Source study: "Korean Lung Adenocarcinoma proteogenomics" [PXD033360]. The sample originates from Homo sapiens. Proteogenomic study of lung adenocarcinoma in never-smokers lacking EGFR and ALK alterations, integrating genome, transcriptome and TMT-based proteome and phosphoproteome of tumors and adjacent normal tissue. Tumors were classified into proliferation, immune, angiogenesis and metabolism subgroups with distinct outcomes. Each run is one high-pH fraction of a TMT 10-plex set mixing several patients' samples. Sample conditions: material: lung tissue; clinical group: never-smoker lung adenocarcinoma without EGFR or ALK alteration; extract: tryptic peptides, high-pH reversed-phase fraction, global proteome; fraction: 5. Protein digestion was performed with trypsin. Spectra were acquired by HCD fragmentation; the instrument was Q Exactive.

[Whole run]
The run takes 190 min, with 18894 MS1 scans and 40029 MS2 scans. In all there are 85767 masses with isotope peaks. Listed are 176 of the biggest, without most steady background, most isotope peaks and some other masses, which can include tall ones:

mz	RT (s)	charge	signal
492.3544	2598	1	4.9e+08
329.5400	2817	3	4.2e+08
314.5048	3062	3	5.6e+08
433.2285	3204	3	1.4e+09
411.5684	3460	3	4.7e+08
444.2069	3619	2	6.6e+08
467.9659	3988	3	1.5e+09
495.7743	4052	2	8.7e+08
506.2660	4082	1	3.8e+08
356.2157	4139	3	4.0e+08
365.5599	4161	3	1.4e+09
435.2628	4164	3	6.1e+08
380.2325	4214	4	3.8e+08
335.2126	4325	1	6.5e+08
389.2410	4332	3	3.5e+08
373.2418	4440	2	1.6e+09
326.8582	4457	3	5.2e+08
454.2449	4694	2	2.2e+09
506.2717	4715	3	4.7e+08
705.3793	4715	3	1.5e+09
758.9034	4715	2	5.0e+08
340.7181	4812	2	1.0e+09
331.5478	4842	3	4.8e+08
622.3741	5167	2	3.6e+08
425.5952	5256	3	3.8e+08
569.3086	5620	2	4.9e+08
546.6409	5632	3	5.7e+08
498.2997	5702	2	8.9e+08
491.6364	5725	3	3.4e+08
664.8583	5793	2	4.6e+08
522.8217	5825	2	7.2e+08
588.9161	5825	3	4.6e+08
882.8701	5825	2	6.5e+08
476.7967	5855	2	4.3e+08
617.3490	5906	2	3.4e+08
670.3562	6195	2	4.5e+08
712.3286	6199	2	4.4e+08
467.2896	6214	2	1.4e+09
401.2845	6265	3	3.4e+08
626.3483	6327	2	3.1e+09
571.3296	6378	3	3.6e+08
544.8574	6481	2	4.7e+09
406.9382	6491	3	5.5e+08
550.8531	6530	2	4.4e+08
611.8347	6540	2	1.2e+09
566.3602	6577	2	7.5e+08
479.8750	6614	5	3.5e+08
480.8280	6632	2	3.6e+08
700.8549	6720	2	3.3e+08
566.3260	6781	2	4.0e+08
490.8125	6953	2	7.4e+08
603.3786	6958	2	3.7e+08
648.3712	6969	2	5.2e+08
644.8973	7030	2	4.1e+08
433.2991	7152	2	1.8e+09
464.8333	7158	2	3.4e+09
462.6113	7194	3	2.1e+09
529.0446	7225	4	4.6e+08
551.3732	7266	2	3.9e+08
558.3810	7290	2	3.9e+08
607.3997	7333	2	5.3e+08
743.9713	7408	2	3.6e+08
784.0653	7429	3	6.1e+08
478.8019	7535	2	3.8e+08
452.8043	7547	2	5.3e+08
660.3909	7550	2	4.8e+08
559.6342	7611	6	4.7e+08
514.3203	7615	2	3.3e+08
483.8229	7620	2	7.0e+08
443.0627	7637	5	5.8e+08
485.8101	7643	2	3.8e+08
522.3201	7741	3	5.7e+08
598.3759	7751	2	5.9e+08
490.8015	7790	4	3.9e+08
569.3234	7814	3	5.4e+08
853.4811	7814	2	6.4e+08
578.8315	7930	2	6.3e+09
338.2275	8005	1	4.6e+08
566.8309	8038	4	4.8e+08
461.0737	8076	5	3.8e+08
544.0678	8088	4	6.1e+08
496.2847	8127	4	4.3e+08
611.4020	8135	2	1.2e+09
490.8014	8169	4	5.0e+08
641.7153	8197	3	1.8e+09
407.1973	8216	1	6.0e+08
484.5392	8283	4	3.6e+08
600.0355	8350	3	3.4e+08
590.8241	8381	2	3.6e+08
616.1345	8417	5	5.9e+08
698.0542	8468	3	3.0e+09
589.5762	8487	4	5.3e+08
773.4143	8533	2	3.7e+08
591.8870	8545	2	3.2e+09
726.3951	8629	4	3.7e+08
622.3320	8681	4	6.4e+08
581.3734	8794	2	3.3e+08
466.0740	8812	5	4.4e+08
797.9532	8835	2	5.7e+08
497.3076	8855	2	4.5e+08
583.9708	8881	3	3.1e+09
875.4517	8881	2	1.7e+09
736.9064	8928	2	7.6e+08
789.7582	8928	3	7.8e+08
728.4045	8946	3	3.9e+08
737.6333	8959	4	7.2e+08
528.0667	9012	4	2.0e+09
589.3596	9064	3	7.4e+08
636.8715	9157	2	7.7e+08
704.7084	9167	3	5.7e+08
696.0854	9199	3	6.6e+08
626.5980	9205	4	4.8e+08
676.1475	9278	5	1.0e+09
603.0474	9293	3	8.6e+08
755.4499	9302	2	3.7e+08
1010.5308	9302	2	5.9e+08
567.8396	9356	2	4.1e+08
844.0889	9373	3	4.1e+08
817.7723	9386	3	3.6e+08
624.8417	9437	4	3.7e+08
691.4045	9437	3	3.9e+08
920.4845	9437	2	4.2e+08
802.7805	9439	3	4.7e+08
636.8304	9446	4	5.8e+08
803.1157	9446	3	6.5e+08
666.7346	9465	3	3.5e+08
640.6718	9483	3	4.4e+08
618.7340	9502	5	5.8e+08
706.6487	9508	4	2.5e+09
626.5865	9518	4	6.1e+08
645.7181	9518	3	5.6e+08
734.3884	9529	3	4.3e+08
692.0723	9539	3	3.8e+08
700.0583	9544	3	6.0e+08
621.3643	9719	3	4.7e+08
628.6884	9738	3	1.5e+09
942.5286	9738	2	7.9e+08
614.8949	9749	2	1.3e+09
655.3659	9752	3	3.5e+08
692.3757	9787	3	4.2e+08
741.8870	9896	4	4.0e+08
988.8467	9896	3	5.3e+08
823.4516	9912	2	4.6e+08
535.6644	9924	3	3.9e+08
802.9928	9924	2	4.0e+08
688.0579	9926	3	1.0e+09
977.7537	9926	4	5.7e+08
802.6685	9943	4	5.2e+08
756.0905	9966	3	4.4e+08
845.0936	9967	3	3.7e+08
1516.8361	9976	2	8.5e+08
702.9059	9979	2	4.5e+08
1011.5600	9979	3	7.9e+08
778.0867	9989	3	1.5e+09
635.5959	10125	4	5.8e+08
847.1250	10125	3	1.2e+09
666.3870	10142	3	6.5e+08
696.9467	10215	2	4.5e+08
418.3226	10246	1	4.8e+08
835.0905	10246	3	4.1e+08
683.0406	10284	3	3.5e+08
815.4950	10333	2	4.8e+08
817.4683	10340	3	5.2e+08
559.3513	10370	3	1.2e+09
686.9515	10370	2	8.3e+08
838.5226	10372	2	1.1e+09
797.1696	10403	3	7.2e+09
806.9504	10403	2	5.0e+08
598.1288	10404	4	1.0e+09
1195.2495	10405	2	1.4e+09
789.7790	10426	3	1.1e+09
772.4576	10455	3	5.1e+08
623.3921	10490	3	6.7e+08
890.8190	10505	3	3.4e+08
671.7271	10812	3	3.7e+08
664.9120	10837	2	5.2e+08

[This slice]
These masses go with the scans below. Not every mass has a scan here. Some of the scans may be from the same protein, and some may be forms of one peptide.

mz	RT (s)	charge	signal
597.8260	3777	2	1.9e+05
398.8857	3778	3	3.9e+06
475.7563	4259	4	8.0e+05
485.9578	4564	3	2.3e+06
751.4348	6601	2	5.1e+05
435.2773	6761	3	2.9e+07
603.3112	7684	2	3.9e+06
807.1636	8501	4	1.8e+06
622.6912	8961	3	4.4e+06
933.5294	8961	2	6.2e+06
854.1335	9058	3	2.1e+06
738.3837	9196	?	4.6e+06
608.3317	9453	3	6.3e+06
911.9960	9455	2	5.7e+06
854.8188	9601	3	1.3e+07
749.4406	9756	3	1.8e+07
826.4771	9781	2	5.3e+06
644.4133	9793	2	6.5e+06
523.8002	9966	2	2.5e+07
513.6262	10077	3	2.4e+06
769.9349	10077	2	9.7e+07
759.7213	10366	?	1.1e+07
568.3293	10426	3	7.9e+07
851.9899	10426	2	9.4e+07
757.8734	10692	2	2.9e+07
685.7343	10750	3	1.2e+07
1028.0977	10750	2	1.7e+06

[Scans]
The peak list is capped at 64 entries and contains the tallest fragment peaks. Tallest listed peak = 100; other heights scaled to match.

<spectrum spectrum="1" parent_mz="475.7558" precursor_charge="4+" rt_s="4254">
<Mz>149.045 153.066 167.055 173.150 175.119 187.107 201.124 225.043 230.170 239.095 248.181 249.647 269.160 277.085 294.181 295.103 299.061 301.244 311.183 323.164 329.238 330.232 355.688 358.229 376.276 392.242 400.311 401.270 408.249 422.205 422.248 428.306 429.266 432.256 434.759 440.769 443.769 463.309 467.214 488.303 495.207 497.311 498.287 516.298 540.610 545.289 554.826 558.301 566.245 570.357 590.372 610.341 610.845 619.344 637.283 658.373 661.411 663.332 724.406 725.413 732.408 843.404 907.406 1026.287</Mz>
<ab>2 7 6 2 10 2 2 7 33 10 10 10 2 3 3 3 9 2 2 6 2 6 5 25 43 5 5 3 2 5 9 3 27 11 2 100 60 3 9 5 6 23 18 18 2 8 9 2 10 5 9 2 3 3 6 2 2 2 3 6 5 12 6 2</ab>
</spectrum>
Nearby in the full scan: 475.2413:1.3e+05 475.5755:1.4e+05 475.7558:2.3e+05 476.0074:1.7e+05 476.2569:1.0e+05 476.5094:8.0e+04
Candidate sequences:
#1 [+229.1629]-QASM[+15.9949]EDIPGRGHK[+229.1629]	0.90
Source protein: Latexin (LXN, Q9BS40)
Peak identities: 230.170: tag ion, 277.085: internal M[+15.9949]E, 294.181: y6^3+, 311.183: internal PGR, 330.232: a1, 358.229: b1, 376.276: y1, 392.242: y5^2+, 401.270: a2, 429.266: b2, 432.256: y6-NH3^2+, 440.769: y6^2+, 488.303: a3, 497.311: y7^2+, 498.287: b3-H2O, 516.298: b3, 554.826: y8^2+, 570.357: y3, 610.341: y9-H2O^2+, 610.845: y9-H2O^2+ iso1, 619.344: y9^2+, 663.332: b4, 843.404: b6-CH4SO, 907.406: b6

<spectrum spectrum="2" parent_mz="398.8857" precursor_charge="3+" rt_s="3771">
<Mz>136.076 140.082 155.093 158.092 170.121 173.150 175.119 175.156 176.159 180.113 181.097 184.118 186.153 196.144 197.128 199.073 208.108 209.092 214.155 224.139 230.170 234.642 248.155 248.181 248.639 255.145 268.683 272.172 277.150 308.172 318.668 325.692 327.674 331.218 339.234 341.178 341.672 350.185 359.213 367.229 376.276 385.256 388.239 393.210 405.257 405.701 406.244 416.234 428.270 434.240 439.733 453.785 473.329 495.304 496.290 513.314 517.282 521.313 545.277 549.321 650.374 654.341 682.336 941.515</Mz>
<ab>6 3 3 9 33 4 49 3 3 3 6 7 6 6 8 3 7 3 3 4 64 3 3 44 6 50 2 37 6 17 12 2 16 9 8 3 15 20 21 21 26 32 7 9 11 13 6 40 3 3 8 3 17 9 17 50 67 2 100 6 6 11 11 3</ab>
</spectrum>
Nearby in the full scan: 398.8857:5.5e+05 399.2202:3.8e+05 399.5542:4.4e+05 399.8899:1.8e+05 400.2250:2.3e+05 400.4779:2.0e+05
Candidate sequences:
#1 [+229.1629]-EGEHQLPR	0.99
Source protein: Leukocyte immunoglobulin-like receptor subfamily A member 6 (LILRA6, Q6PI73) (or a close relative)
Peak identities: 158.092: y1-NH3, 175.119: y1, 230.170: tag ion, 255.145: y2-NH3, 272.172: y2, 325.692: y5^2+, 331.218: a1, 341.672: b4^2+, 359.213: b1, 385.256: y3, 388.239: a2, 393.210: parent-NH3^3+, 405.701: b5^2+, 416.234: b2, 495.304: y4-H2O, 496.290: y4-NH3, 513.314: y4, 517.282: a3, 545.277: b3, 650.374: y5, 654.341: a4, 682.336: b4

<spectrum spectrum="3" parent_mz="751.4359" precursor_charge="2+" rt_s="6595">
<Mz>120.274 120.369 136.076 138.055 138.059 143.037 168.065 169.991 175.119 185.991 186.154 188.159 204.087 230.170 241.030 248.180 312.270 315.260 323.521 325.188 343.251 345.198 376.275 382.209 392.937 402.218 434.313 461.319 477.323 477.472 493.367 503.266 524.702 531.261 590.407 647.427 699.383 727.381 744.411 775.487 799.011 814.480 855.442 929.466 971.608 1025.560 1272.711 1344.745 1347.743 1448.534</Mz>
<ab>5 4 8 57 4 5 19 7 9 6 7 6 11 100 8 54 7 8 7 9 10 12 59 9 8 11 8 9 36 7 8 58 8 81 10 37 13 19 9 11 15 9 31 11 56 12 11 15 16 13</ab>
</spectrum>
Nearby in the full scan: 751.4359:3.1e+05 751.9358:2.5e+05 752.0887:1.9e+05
Candidate sequences:
#1 [+229.1629]-DGEPVQGLTK[+229.1629]	0.99
Source protein: Alpha-mannosidase 2C1 (MAN2C1, Q9NTJ4)
Peak identities: 230.170: tag ion, 325.188: internal PVQ, 345.198: b1, 376.275: y1, 382.209: internal PVQG, 402.218: b2, 477.323: y2, 503.266: a3, 531.261: b3, 590.407: y3, 647.427: y4, 699.383: a5, 727.381: b5, 775.487: y5, 855.442: b6, 971.608: y7

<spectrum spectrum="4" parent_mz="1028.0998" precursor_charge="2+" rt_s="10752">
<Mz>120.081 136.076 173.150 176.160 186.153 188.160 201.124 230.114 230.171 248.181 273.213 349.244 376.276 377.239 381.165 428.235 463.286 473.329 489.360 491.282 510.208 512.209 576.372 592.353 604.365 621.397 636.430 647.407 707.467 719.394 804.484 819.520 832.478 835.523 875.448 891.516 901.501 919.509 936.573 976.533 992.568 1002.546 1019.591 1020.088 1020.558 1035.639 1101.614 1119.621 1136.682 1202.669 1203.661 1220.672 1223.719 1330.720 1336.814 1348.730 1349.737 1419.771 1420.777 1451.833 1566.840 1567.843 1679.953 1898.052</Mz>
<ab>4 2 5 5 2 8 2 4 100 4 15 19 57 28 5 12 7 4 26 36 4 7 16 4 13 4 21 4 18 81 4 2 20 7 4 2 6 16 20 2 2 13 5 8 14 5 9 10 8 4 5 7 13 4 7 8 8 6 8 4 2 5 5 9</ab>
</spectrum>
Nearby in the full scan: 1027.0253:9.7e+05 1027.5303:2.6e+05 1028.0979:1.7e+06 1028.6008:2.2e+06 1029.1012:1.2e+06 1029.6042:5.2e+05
Candidate sequences:
#1 [+229.1629]-FNLDLSTVTQAFLK[+229.1629]	0.99
Source protein: Telomeric repeat-binding factor 2-interacting protein 1 (TERF2IP, Q9NYB0)
Peak identities: 120.081: immonium F, 201.124: internal LS, 230.114: internal TQ, 230.171: tag ion, 349.244: a1, 376.276: y1, 377.239: b1, 463.286: a2, 489.360: y2, 491.282: b2, 576.372: a3, 604.365: b3, 636.430: y3, 707.467: y4, 719.394: b4, 804.484: a5, 832.478: b5, 835.523: y5, 891.516: a6, 901.501: b6-H2O, 919.509: b6, 936.573: y6, 992.568: a7, 1002.546: b7-H2O, 1019.591: parent-NH3^2+, 1020.088: parent-NH3^2+ iso1, 1020.558: b7, 1035.639: y7, 1101.614: b8-H2O, 1119.621: b8, 1136.682: y8, 1202.669: b9-H2O, 1220.672: b9, 1223.719: y9, 1330.720: b10-H2O, 1336.814: y10, 1348.730: b10, 1349.737: b10 iso1, 1419.771: b11, 1420.777: b11 iso1, 1451.833: y11, 1566.840: b12

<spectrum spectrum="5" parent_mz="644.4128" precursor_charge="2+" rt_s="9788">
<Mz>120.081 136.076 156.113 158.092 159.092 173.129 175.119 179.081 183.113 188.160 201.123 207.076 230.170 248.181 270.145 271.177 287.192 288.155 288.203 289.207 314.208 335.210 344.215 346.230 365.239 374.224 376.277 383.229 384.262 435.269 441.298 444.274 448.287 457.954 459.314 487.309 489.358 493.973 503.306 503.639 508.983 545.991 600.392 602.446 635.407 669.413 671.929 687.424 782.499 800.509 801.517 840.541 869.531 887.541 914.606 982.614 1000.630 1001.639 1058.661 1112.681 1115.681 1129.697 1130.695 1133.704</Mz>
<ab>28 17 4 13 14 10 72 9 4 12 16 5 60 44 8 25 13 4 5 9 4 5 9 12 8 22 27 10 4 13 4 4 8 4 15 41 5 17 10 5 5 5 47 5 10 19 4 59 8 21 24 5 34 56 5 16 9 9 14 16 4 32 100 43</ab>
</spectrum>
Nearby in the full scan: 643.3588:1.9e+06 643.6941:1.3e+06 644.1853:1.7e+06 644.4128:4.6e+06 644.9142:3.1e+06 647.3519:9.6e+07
Candidate sequences:
#1 [+229.1629]-GSILSLSLLR	0.99
Source protein: Alpha-mannosidase 2C1 (MAN2C1, Q9NTJ4)
Peak identities: 158.092: y1-NH3, 173.129: internal SI-CO, 175.119: y1, 183.113: internal SI-H2O, 201.123: internal SI, 230.170: tag ion, 270.145: internal SLS-H2O, 271.177: y2-NH3, 287.192: b1, 288.155: internal SLS, 288.203: y2, 314.208: internal SIL, 346.230: a2, 374.224: b2, 384.262: y3-NH3, 459.314: a3, 487.309: b3, 600.392: b4, 635.407: parent-H2O^2+, 669.413: b5-H2O, 687.424: b5, 782.499: b6-H2O, 800.509: b6, 801.517: y7, 869.531: b7-H2O, 887.541: b7, 914.606: y8, 982.614: b8-H2O, 1000.630: b8, 1001.639: y9

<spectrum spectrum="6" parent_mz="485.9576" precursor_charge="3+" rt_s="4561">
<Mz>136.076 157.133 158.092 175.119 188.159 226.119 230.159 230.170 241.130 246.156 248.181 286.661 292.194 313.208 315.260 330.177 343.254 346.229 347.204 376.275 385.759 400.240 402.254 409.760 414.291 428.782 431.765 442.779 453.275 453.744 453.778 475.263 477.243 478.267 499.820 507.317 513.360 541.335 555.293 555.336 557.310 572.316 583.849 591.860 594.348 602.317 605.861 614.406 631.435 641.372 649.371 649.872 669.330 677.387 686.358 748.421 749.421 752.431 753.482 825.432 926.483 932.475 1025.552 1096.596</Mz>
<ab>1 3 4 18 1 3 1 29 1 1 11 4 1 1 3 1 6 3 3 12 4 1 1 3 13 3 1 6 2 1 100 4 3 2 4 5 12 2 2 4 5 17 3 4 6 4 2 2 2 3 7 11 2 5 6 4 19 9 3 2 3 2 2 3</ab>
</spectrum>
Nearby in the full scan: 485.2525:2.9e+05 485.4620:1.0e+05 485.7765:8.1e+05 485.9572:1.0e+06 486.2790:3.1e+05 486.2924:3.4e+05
Candidate sequences:
#1 [+229.1629]-IAVTRNPQTAR	0.99
Source protein: Pyruvate kinase PKM (PKM, P14618)
Peak identities: 158.092: y1-NH3, 175.119: y1, 230.170: tag ion, 246.156: y2, 286.661: y5^2+, 315.260: a1, 330.177: y3-NH3, 343.254: b1, 347.204: y3, 385.759: b5^2+, 414.291: b2, 442.779: b6^2+, 475.263: y4, 513.360: b3, 555.293: y5-NH3, 555.336: b8^2+, 557.310: y10^2+, 572.316: y5, 605.861: b9^2+, 614.406: b4, 641.372: b10^2+, 669.330: y6-NH3, 686.358: y6, 753.482: b5-NH3, 825.432: y7-NH3, 926.483: y8-NH3, 1025.552: y9-NH3, 1096.596: y10-NH3

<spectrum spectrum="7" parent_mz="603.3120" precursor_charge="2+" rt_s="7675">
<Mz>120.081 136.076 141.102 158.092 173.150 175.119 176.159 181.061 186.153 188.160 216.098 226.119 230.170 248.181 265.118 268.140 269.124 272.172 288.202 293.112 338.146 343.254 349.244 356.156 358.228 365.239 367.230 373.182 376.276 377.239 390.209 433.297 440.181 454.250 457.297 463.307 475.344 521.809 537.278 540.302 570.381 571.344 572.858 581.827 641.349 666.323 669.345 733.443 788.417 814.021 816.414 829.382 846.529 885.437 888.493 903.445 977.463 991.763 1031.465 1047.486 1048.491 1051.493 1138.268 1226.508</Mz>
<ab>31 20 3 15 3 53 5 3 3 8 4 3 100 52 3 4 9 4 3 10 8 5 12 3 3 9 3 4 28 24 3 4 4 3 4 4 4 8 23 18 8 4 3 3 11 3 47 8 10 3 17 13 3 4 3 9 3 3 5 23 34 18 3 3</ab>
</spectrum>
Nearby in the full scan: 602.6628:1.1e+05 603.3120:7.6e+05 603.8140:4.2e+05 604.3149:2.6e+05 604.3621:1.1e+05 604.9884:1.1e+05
Candidate sequences:
#1 [+229.1629]-FYEFSQR	0.99
Source protein: CYFIP-related Rac1 interactor B (CYRIB, Q9NUQ9)
Peak identities: 120.081: immonium F, 136.076: immonium Y, 158.092: y1-NH3, 175.119: y1, 216.098: internal SQ, 230.170: tag ion, 265.118: internal YE-CO, 293.112: internal YE, 349.244: a1, 373.182: y3-NH3, 377.239: b1, 390.209: y3, 440.181: internal YEF, 537.278: y4, 540.302: b2, 641.349: a3, 666.323: y5, 669.345: b3, 788.417: a4, 816.414: b4, 829.382: y6, 885.437: b5-H2O, 903.445: b5

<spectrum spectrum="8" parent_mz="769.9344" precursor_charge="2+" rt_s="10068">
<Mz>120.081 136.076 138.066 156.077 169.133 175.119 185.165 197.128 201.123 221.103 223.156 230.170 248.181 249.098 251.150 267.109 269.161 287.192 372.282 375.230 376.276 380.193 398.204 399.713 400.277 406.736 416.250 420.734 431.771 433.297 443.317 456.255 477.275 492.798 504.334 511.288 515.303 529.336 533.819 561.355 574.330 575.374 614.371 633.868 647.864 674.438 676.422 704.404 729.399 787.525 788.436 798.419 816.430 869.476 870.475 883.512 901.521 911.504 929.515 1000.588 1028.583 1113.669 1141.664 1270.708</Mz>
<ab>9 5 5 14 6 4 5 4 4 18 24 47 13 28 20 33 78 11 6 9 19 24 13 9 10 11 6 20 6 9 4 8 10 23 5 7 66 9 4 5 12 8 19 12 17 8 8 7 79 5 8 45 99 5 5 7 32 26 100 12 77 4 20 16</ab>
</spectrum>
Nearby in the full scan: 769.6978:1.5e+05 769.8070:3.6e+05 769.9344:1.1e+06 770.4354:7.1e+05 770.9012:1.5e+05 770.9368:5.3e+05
Candidate sequences:
#1 [+229.1629]-GLDVDSLVIEHI	0.99
Source protein: Large ribosomal subunit protein uL22 (RPL17, P18621)
Peak identities: 201.123: internal SL, 230.170: tag ion, 249.098: internal EH-H2O, 251.150: y2-H2O, 267.109: internal EH, 269.161: y2, 287.192: b1, 372.282: a2, 380.193: y3-H2O, 398.204: y3, 400.277: b2, 511.288: y4, 515.303: b3, 614.371: b4, 729.399: b5, 788.436: a6, 798.419: b6-H2O, 816.430: b6, 901.521: a7, 911.504: b7-H2O, 929.515: b7, 1000.588: a8, 1028.583: b8, 1113.669: a9, 1141.664: b9, 1270.708: b10

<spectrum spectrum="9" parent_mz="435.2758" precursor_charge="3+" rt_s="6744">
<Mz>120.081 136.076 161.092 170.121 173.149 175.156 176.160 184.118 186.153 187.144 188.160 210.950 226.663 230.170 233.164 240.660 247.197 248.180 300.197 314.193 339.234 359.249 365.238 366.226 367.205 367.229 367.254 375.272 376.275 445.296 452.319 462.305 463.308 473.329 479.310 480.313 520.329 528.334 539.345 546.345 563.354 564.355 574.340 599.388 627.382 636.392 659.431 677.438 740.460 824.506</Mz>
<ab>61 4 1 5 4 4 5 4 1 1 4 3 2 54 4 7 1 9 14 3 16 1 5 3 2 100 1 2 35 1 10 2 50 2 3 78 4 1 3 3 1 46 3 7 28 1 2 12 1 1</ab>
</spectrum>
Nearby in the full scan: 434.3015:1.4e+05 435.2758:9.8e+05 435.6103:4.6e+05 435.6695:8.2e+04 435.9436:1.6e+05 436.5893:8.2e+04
Candidate sequences:
#1 [+229.1629]-HLFLTSK[+229.1629]	0.85
#2 anything else	0.15
Peak identities: 120.081: immonium F, 184.118: b1^2+, 230.170: tag ion, 240.660: b2^2+, 314.193: b3^2+, 339.234: a1, 359.249: y1-NH3, 367.229: b1, 376.275: y1, 445.296: y2-H2O, 452.319: a2, 462.305: b2-H2O, 463.308: y2, 480.313: b2, 546.345: y3-H2O, 564.355: y3, 599.388: a3, 627.382: b3, 659.431: y4-H2O, 677.438: y4, 740.460: b4, 824.506: y5

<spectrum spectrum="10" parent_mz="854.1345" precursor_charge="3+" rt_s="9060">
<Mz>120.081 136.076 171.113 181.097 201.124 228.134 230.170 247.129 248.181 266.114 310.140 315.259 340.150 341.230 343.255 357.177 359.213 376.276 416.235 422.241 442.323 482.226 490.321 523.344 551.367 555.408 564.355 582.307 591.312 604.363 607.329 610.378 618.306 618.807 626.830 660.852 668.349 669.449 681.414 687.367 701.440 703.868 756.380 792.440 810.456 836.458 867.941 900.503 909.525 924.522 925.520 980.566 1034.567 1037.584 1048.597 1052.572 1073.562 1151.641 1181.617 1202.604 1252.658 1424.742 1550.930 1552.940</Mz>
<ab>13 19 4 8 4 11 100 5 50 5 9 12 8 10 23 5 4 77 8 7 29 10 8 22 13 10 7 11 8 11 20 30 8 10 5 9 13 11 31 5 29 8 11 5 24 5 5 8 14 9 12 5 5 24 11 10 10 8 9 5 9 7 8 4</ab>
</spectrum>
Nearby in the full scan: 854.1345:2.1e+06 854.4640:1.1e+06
Candidate sequences:
#1 RLAPITSDPTEATAVGAVEASFK[+229.1629]	0.99
Source protein: Pyruvate kinase PKM (PKM, P14618)
Peak identities: 120.081: immonium F, 171.113: internal AV, 228.134: internal AVG, 230.170: tag ion, 341.230: b3, 357.177: internal GAVE, 376.276: y1, 523.344: y2, 551.367: b5, 582.307: b11-H2O^2+, 591.312: b11^2+, 610.378: y3, 626.830: b12^2+, 668.349: b13-H2O^2+, 681.414: y4, 703.868: b14-H2O^2+, 792.440: y5-H2O, 810.456: y5, 836.458: b8-H2O, 909.525: y6, 980.566: y7, 1034.567: b10-H2O, 1037.584: y8, 1052.572: b10, 1181.617: b11, 1252.658: b12, 1424.742: b14

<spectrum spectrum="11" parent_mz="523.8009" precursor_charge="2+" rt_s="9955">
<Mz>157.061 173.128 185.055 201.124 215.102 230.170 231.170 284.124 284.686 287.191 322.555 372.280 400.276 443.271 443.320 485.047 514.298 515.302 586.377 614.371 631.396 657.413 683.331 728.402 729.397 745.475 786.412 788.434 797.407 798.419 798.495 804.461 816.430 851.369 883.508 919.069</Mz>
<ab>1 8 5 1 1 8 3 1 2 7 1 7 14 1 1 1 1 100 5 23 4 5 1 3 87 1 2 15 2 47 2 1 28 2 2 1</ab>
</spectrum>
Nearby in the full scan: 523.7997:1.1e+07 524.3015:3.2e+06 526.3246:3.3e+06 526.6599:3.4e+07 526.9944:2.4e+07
Relative to scan 8, the neutral mass is about 492.27 Da lighter. Recurring here: scan 8's b1, b2, b3, b4, b5 and b6.
Candidate sequences:
#1 [+229.1629]-GLDVDSLV	0.99
Source protein: Large ribosomal subunit protein uL22 (RPL17, P18621)
Peak identities: 173.128: internal SL-CO, 201.124: internal SL, 215.102: internal DV, 230.170: tag ion, 231.170: y2, 287.191: b1, 372.280: a2, 400.276: b2, 515.302: b3, 586.377: a4, 614.371: b4, 729.397: b5, 788.434: a6, 798.419: b6-H2O, 816.430: b6

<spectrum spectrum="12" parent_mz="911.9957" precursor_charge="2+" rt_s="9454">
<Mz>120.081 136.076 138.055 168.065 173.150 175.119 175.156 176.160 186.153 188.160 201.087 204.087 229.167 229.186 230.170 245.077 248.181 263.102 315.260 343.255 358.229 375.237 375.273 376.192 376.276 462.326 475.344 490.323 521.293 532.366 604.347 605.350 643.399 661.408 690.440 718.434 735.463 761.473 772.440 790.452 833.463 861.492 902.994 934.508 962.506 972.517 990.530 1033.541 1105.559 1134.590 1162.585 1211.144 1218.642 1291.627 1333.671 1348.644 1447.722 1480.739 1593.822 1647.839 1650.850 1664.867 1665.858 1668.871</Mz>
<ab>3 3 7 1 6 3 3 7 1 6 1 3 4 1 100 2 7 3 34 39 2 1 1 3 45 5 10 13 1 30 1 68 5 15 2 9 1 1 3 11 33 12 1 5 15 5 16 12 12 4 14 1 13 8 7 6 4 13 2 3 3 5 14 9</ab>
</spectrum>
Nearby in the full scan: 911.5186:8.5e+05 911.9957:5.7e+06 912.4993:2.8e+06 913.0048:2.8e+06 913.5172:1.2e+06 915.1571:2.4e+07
Candidate sequences:
#1 [+229.1629]-IFDIDEAEEGVK[+229.1629]	0.99
Source protein: Eukaryotic translation initiation factor 2 subunit 2 (EIF2S2, P20042)
Peak identities: 120.081: immonium F, 201.087: internal EA, 230.170: tag ion, 245.077: internal DE, 263.102: internal FD, 315.260: a1, 343.255: b1, 376.276: y1, 462.326: a2, 475.344: y2, 490.323: b2, 532.366: y3, 605.350: b3, 643.399: y4-H2O, 661.408: y4, 690.440: a4, 718.434: b4, 772.440: y5-H2O, 790.452: y5, 833.463: b5, 861.492: y6, 902.994: parent-H2O^2+, 934.508: a6, 962.506: b6, 972.517: y7-H2O, 990.530: y7, 1033.541: b7, 1105.559: y8, 1134.590: a8, 1162.585: b8, 1218.642: y9, 1291.627: b9, 1333.671: y10, 1348.644: b10, 1447.722: b11, 1480.739: y11

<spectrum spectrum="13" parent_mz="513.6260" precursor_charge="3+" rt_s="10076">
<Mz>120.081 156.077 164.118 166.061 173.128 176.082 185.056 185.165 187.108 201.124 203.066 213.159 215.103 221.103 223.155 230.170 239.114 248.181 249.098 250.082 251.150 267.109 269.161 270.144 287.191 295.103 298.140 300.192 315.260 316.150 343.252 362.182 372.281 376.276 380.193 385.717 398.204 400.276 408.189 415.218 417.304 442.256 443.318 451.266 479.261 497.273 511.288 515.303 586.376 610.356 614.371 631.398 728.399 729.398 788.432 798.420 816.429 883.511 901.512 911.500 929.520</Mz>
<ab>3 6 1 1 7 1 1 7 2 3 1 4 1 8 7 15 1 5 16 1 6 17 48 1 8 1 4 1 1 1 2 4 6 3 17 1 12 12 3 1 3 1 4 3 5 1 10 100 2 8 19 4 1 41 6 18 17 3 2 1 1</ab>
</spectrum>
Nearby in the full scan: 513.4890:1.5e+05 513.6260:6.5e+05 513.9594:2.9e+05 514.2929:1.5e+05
The same neutral mass as scan 8, at another charge and at about the same time. Shared peaks include scan 8's b3, b4, b5, b6, b7, y2, y3 and y4.
Candidate sequences:
#1 [+229.1629]-GLDVDSLVIEHI	0.99
Source protein: Large ribosomal subunit protein uL22 (RPL17, P18621)
Peak identities: 173.128: internal SL-CO, 185.056: internal DS-H2O, 185.165: internal LV-CO, 187.108: internal DV-CO, 201.124: internal SL, 203.066: internal DS, 213.159: internal LV, 215.103: internal DV, 230.170: tag ion, 239.114: internal EH-CO, 249.098: internal EH-H2O, 251.150: y2-H2O, 267.109: internal EH, 269.161: y2, 287.191: b1, 298.140: internal DSL-H2O, 300.192: internal SLV, 316.150: internal DSL, 372.281: a2, 380.193: y3-H2O, 398.204: y3, 400.276: b2, 415.218: internal VDSL, 479.261: internal VIEH, 511.288: y4, 515.303: b3, 586.376: a4, 610.356: y5, 614.371: b4, 729.398: b5, 788.432: a6, 798.420: b6-H2O, 816.429: b6, 911.500: b7-H2O, 929.520: b7

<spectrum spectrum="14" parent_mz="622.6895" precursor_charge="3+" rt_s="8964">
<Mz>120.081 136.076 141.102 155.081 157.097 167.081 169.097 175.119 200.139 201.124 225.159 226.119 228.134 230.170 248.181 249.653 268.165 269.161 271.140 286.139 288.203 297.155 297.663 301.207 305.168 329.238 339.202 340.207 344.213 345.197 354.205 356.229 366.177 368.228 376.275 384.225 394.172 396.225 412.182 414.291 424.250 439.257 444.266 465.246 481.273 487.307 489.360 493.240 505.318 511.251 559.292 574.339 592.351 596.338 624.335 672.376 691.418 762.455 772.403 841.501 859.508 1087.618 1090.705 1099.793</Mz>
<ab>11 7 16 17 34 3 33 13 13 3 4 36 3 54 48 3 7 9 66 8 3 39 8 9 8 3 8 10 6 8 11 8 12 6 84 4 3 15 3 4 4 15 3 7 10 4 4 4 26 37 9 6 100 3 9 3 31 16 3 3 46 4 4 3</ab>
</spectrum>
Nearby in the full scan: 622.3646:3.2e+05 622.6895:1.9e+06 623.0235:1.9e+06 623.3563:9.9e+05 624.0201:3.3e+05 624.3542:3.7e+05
Candidate sequences:
#1 GVNLPGAAVDLPAVSEK[+229.1629]	0.99
Source protein: Pyruvate kinase PKM (PKM, P14618)
Peak identities: 141.102: internal PA-CO, 155.081: internal PG, 157.097: b2, 169.097: internal PA, 200.139: internal NL-CO, 226.119: internal PGA, 228.134: internal NL, 230.170: tag ion, 268.165: internal LPG, 271.140: b3, 286.139: internal AVD, 297.155: internal PGAA, 339.202: internal LPGA, 356.229: a4, 376.275: y1, 384.225: b4, 396.225: internal PGAAV, 481.273: b5, 487.307: y2-H2O, 505.318: y2, 511.251: internal PGAAVD, 574.339: y3-H2O, 592.351: y3, 691.418: y4, 762.455: y5, 841.501: y6-H2O, 859.508: y6, 1087.618: y8

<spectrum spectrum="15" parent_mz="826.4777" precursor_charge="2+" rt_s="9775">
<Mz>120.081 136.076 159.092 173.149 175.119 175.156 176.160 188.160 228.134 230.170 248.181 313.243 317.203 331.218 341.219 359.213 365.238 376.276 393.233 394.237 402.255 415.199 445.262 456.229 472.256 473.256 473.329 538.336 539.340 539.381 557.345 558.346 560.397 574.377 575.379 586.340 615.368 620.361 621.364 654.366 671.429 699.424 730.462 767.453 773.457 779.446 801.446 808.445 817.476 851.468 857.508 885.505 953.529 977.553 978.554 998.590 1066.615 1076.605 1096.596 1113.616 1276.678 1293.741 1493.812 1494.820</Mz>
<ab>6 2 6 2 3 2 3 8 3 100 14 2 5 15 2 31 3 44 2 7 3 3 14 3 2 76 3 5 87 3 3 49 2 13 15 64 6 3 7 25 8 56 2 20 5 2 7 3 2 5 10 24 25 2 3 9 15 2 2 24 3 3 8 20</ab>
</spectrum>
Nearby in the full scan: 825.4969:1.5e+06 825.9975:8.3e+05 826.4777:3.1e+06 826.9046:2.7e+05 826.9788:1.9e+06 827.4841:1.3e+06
Candidate sequences:
#1 [+229.1629]-ENILWLDYK[+229.1629]	0.99
Source protein: Pyruvate kinase PKM (PKM, P14618)
Peak identities: 136.076: immonium Y, 159.092: immonium W, 228.134: internal NI, 230.170: tag ion, 331.218: a1, 341.219: internal NIL, 359.213: b1, 376.276: y1, 415.199: internal WLD, 445.262: a2, 456.229: b2-NH3, 473.256: b2, 539.340: y2, 558.346: a3, 586.340: b3, 654.366: y3, 671.429: a4, 699.424: b4, 767.453: y4, 817.476: parent-H2O^2+, 857.508: a5, 885.505: b5, 953.529: y5, 998.590: b6, 1066.615: y6, 1096.596: b7-NH3, 1113.616: b7, 1276.678: b8, 1293.741: y8

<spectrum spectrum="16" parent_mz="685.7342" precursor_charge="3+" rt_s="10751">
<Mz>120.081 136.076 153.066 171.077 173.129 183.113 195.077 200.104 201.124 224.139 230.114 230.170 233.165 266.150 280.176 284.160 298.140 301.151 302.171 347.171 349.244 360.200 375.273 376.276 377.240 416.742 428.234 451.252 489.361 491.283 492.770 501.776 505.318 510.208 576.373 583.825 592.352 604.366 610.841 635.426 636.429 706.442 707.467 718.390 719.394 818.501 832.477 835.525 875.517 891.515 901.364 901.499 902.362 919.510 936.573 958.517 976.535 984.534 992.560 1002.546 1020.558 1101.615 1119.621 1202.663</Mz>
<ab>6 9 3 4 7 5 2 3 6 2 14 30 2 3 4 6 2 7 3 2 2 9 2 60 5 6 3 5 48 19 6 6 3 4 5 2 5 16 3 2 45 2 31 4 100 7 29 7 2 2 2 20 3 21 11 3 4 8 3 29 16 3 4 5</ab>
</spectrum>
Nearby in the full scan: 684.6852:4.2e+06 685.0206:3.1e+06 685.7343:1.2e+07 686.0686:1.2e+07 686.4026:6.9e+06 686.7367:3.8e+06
Same neutral mass as scan 4, in a different charge state and at about the same time. Recurring here: that scan's b7, b8, y1, y2, y3, y4, y5 and y6.
Candidate sequences:
#1 [+229.1629]-FNLDLSTVTQAFLK[+229.1629]	0.99
Source protein: Telomeric repeat-binding factor 2-interacting protein 1 (TERF2IP, Q9NYB0)
Peak identities: 120.081: immonium F, 173.129: internal LS-CO, 183.113: internal LS-H2O, 200.104: internal QA, 201.124: internal LS, 230.114: internal TQ, 230.170: tag ion, 284.160: internal LST-H2O, 301.151: internal TQA, 302.171: internal LST, 347.171: internal QAF, 349.244: a1, 376.276: y1, 377.240: b1, 489.361: y2, 491.283: b2, 576.373: a3, 604.366: b3, 636.429: y3, 707.467: y4, 719.394: b4, 818.501: y5-NH3, 832.477: b5, 835.525: y5, 891.515: a6, 901.499: b6-H2O, 919.510: b6, 936.573: y6, 992.560: a7, 1002.546: b7-H2O, 1020.558: b7, 1101.615: b8-H2O, 1119.621: b8, 1202.663: b9-H2O

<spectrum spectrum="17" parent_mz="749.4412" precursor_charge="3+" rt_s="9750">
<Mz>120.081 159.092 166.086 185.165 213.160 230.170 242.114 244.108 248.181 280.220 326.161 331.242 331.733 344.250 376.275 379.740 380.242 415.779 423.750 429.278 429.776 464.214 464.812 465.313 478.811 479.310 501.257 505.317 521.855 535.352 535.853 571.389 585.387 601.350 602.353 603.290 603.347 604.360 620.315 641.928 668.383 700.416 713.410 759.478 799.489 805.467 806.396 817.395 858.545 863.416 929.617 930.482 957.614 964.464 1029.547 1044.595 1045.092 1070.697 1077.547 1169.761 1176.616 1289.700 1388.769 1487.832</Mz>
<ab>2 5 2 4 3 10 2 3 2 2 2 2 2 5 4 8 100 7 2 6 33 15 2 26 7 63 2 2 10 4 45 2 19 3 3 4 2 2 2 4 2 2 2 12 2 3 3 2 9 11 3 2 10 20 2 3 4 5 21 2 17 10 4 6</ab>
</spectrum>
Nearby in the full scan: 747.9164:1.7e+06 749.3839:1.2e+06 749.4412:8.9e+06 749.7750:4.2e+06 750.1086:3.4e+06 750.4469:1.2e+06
Candidate sequences:
#1 [+229.1629]-K[+229.1629]GDVVIVLTGWRPGSGF	0.99
Source protein: Pyruvate kinase PKM (PKM, P14618)
Peak identities: 120.081: immonium F, 159.092: immonium W, 166.086: y1, 185.165: internal VI-CO, 213.160: internal VI, 230.170: tag ion, 242.114: internal PGS, 244.108: internal GW, 380.242: b3^2+, 429.776: b4^2+, 464.214: y5, 479.310: b5^2+, 501.257: internal TGWR, 535.853: b6^2+, 585.387: b7^2+, 603.290: y6-NH3, 620.315: y6, 641.928: b8^2+, 759.478: b3, 806.396: y7, 858.545: b4, 863.416: y8, 929.617: a5, 957.614: b5, 964.464: y9, 1070.697: b6, 1077.547: y10, 1169.761: b7, 1176.616: y11, 1289.700: y12, 1388.769: y13, 1487.832: y14

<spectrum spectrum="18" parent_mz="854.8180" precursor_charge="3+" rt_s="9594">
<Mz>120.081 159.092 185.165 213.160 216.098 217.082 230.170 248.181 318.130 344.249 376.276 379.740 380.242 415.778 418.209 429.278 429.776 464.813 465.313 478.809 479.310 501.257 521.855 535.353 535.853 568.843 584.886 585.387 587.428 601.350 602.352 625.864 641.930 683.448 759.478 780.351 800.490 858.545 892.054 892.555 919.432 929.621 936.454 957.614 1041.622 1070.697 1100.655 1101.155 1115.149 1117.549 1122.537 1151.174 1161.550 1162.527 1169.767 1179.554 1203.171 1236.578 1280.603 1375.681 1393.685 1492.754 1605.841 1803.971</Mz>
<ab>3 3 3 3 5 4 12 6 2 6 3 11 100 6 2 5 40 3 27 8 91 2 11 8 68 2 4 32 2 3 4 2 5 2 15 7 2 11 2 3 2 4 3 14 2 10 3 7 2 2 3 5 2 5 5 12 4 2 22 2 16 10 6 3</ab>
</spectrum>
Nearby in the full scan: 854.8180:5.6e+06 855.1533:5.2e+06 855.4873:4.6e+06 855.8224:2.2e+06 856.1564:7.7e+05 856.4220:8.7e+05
Compared with scan 17, the neutral mass is about 316.13 Da heavier. The peaks in common include that scan's b4^2+, b5, b5^2+, b6, b6^2+, b7, b7^2+ and b8^2+. Shifted by that mass: that scan's y5 to 780.351 (y8 here), y6 to 936.454 (y9 here), y7 to 1122.537 (y10 here), y8 to 1179.554 (y11 here), y9 to 1280.603 (y12 here).
Candidate sequences:
#1 [+229.1629]-K[+229.1629]GDVVIVLTGWRPGSGFTNT	0.99
Source protein: Pyruvate kinase PKM (PKM, P14618)
Peak identities: 120.081: immonium F, 159.092: immonium W, 185.165: internal VI-CO, 213.160: internal VI, 216.098: y2-H2O, 217.082: y2-NH3, 230.170: tag ion, 318.130: y3-NH3, 380.242: b3^2+, 429.776: b4^2+, 479.310: b5^2+, 501.257: internal TGWR, 535.853: b6^2+, 585.387: b7^2+, 587.428: b1, 641.930: b8^2+, 683.448: b9-H2O^2+, 759.478: b3, 780.351: y8, 858.545: b4, 892.054: b12^2+, 892.555: b12^2+ iso1, 919.432: y9-NH3, 929.621: a5, 936.454: y9, 957.614: b5, 1070.697: b6, 1122.537: y10, 1161.550: y11-H2O, 1162.527: y11-NH3, 1169.767: b7, 1179.554: y11, 1280.603: y12, 1375.681: y13-H2O, 1393.685: y13, 1492.754: y14, 1605.841: y15, 1803.971: y17

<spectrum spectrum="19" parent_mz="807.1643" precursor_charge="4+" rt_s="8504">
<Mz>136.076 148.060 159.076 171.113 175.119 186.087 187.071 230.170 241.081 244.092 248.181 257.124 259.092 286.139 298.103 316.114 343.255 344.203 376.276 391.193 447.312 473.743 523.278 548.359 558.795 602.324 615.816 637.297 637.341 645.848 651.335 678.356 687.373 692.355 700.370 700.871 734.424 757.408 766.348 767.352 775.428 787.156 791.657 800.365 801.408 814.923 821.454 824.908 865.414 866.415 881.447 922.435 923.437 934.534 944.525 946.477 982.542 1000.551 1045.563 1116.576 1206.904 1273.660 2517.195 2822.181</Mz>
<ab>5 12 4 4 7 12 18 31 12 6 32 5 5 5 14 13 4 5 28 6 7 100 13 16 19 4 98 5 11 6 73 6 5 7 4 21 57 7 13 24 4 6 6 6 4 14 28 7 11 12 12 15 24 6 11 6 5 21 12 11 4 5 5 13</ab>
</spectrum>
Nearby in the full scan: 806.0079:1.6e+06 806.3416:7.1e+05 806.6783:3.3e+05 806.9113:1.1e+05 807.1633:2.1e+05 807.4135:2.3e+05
Candidate sequences:
#1 [+229.1629]-TRAEGSDVANAVLDGADC[+57.0215]IM[+15.9949]LSGETAK[+229.1629]	0.90
Source protein: Pyruvate kinase PKM (PKM, P14618)
Peak identities: 159.076: internal EG-CO, 171.113: internal VA, 186.087: internal AN, 187.071: internal EG, 230.170: tag ion, 244.092: internal DGA, 257.124: internal ANA, 286.139: internal DVA, 344.203: b4^2+, 376.276: y1, 447.312: y2, 473.743: b7^2+, 523.278: b8^2+, 548.359: y3, 558.795: b9^2+, 615.816: b10^2+, 651.335: b11^2+, 692.355: b12-NH3^2+, 700.871: b12^2+, 734.424: y5, 757.408: b13^2+, 814.923: b14^2+, 821.454: y6, 934.534: y7, 946.477: b7, 1116.576: b9

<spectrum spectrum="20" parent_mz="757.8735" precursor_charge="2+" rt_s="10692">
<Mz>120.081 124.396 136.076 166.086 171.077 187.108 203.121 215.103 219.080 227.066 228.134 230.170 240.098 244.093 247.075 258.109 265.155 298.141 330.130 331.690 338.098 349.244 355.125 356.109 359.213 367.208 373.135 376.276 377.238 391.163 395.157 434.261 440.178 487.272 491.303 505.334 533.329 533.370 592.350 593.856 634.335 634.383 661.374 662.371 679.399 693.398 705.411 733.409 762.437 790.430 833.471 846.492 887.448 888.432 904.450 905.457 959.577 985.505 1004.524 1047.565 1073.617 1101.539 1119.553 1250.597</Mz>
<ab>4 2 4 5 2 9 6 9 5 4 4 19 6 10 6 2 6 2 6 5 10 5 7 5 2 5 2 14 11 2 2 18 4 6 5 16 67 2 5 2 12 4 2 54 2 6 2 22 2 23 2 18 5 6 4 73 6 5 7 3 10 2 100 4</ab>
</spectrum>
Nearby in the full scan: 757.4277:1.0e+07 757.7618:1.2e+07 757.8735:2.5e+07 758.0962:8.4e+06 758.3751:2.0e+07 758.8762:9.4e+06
Candidate sequences:
#1 [+229.1629]-FGVEQDVDMVF	0.99
Source protein: Pyruvate kinase PKM (PKM, P14618)
Peak identities: 120.081: immonium F, 166.086: y1, 187.108: internal DV-CO, 215.103: internal DV, 219.080: internal DM-CO, 230.170: tag ion, 240.098: internal EQ-H2O, 244.093: internal QD, 247.075: internal DM, 258.109: internal EQ, 265.155: y2, 330.130: internal DVD, 349.244: a1, 355.125: internal EQD-H2O, 373.135: internal EQD, 377.238: b1, 434.261: b2, 505.334: a3, 533.329: b3, 662.371: b4, 762.437: a5, 790.430: b5, 887.448: b6-H2O, 888.432: b6-NH3, 905.457: b6, 1004.524: b7, 1101.539: b8-H2O, 1119.553: b8, 1250.597: b9

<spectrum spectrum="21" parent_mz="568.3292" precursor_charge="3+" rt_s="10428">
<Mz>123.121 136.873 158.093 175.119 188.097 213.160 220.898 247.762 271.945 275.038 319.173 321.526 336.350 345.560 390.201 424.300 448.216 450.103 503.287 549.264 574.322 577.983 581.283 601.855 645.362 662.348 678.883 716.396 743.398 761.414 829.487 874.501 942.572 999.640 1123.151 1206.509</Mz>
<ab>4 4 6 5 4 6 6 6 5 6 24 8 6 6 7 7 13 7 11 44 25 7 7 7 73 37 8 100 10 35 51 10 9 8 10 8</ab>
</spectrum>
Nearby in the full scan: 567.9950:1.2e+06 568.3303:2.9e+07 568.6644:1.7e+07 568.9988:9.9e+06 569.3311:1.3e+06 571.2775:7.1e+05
Candidate sequences:
#1 [+229.1629]-C[+57.0215]LAAALIVLTESGR	0.99
Source protein: a variant or close relative of Pyruvate kinase PKM (PKM, P14618)
Peak identities: 158.093: y1-NH3, 175.119: y1, 213.160: internal IV, 319.173: y3, 390.201: b1, 448.216: y4, 503.287: b2, 549.264: y5, 574.322: b3, 645.362: b4, 662.348: y6, 716.396: b5, 743.398: y7-H2O, 761.414: y7, 829.487: b6, 874.501: y8, 942.572: b7

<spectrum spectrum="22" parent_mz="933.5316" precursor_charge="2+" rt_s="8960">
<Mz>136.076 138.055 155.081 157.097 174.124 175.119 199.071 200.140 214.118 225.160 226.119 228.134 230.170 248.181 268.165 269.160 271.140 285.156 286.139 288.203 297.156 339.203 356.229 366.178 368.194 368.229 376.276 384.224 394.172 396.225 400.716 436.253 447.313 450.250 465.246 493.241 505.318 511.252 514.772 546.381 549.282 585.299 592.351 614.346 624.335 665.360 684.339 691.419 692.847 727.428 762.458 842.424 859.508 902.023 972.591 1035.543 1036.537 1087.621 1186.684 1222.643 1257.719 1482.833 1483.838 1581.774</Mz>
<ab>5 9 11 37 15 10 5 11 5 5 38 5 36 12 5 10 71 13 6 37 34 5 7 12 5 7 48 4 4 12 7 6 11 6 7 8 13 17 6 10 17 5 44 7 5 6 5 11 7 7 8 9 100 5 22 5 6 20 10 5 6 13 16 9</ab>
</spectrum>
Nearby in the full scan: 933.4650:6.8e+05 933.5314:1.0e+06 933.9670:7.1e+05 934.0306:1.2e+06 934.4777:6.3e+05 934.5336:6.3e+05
The same neutral mass as scan 14, at another charge and at about the same time. The peaks in common include that scan's b4, y1, y2, y3, y4, y5, y6 and y8.
Candidate sequences:
#1 GVNLPGAAVDLPAVSEK[+229.1629]	0.99
Source protein: Pyruvate kinase PKM (PKM, P14618)
Peak identities: 155.081: internal PG, 157.097: b2, 200.140: internal NL-CO, 214.118: internal VN, 226.119: internal PGA, 228.134: internal NL, 230.170: tag ion, 268.165: internal LPG, 271.140: b3, 286.139: internal AVD, 297.156: internal PGAA, 339.203: internal LPGA, 356.229: a4, 376.276: y1, 384.224: b4, 396.225: internal PGAAV, 505.318: y2, 511.252: internal PGAAVD, 592.351: y3, 691.419: y4, 762.458: y5, 859.508: y6, 972.591: y7, 1087.621: y8, 1186.684: y9, 1257.719: y10, 1482.833: y13, 1483.838: y13 iso1

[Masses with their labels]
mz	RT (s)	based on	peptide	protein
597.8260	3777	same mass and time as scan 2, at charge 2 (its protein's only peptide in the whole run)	[+229.1629]-EGEHQLPR	LILRA6 (or a close relative) (rests on one peptide)
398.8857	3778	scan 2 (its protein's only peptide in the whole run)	[+229.1629]-EGEHQLPR	LILRA6 (or a close relative) (rests on one peptide)
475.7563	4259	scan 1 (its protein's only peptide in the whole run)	[+229.1629]-QASM[+15.9949]EDIPGRGHK[+229.1629]	LXN (rests on one peptide)
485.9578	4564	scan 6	[+229.1629]-IAVTRNPQTAR	PKM
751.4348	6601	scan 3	[+229.1629]-DGEPVQGLTK[+229.1629]	MAN2C1
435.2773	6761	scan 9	[+229.1629]-HLFLTSK[+229.1629]	-
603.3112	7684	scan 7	[+229.1629]-FYEFSQR	CYRIB
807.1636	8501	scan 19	[+229.1629]-TRAEGSDVANAVLDGADC[+57.0215]IM[+15.9949]LSGETAK[+229.1629]	PKM
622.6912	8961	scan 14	GVNLPGAAVDLPAVSEK[+229.1629]	PKM
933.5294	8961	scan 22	GVNLPGAAVDLPAVSEK[+229.1629]	PKM
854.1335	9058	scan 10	RLAPITSDPTEATAVGAVEASFK[+229.1629]	PKM
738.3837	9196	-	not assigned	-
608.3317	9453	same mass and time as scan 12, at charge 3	[+229.1629]-IFDIDEAEEGVK[+229.1629]	EIF2S2
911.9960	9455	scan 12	[+229.1629]-IFDIDEAEEGVK[+229.1629]	EIF2S2
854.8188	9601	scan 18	[+229.1629]-K[+229.1629]GDVVIVLTGWRPGSGFTNT	PKM
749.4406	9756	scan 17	[+229.1629]-K[+229.1629]GDVVIVLTGWRPGSGF	PKM
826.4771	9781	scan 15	[+229.1629]-ENILWLDYK[+229.1629]	PKM
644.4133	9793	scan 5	[+229.1629]-GSILSLSLLR	MAN2C1
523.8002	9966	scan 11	[+229.1629]-GLDVDSLV	RPL17
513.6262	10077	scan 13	[+229.1629]-GLDVDSLVIEHI	RPL17
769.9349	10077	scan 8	[+229.1629]-GLDVDSLVIEHI	RPL17
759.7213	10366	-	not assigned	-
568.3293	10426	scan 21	[+229.1629]-C[+57.0215]LAAALIVLTESGR	a variant or close relative of PKM
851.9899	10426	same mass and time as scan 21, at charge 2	[+229.1629]-C[+57.0215]LAAALIVLTESGR	a variant or close relative of PKM
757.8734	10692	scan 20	[+229.1629]-FGVEQDVDMVF	PKM
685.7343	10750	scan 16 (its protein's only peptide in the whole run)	[+229.1629]-FNLDLSTVTQAFLK[+229.1629]	TERF2IP (rests on one peptide)
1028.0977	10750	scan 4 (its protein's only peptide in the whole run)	[+229.1629]-FNLDLSTVTQAFLK[+229.1629]	TERF2IP (rests on one peptide)

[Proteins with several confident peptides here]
- Scans 3 and 5: 2 peptides of Alpha-mannosidase 2C1 (MAN2C1, Q9NTJ4). These scans cover residues 112-121 and 879-888 of its 1040 residues.
- Scans 6, 10, 14, 15, 17, 18, 19, 20, 21 and 22: 9 peptides of Pyruvate kinase PKM (PKM, P14618) or of its close relatives.
- Scans 8, 11 and 13: 2 peptides of Large ribosomal subunit protein uL22 (RPL17, P18621). These scans cover residues 106-117 of its 184 residues.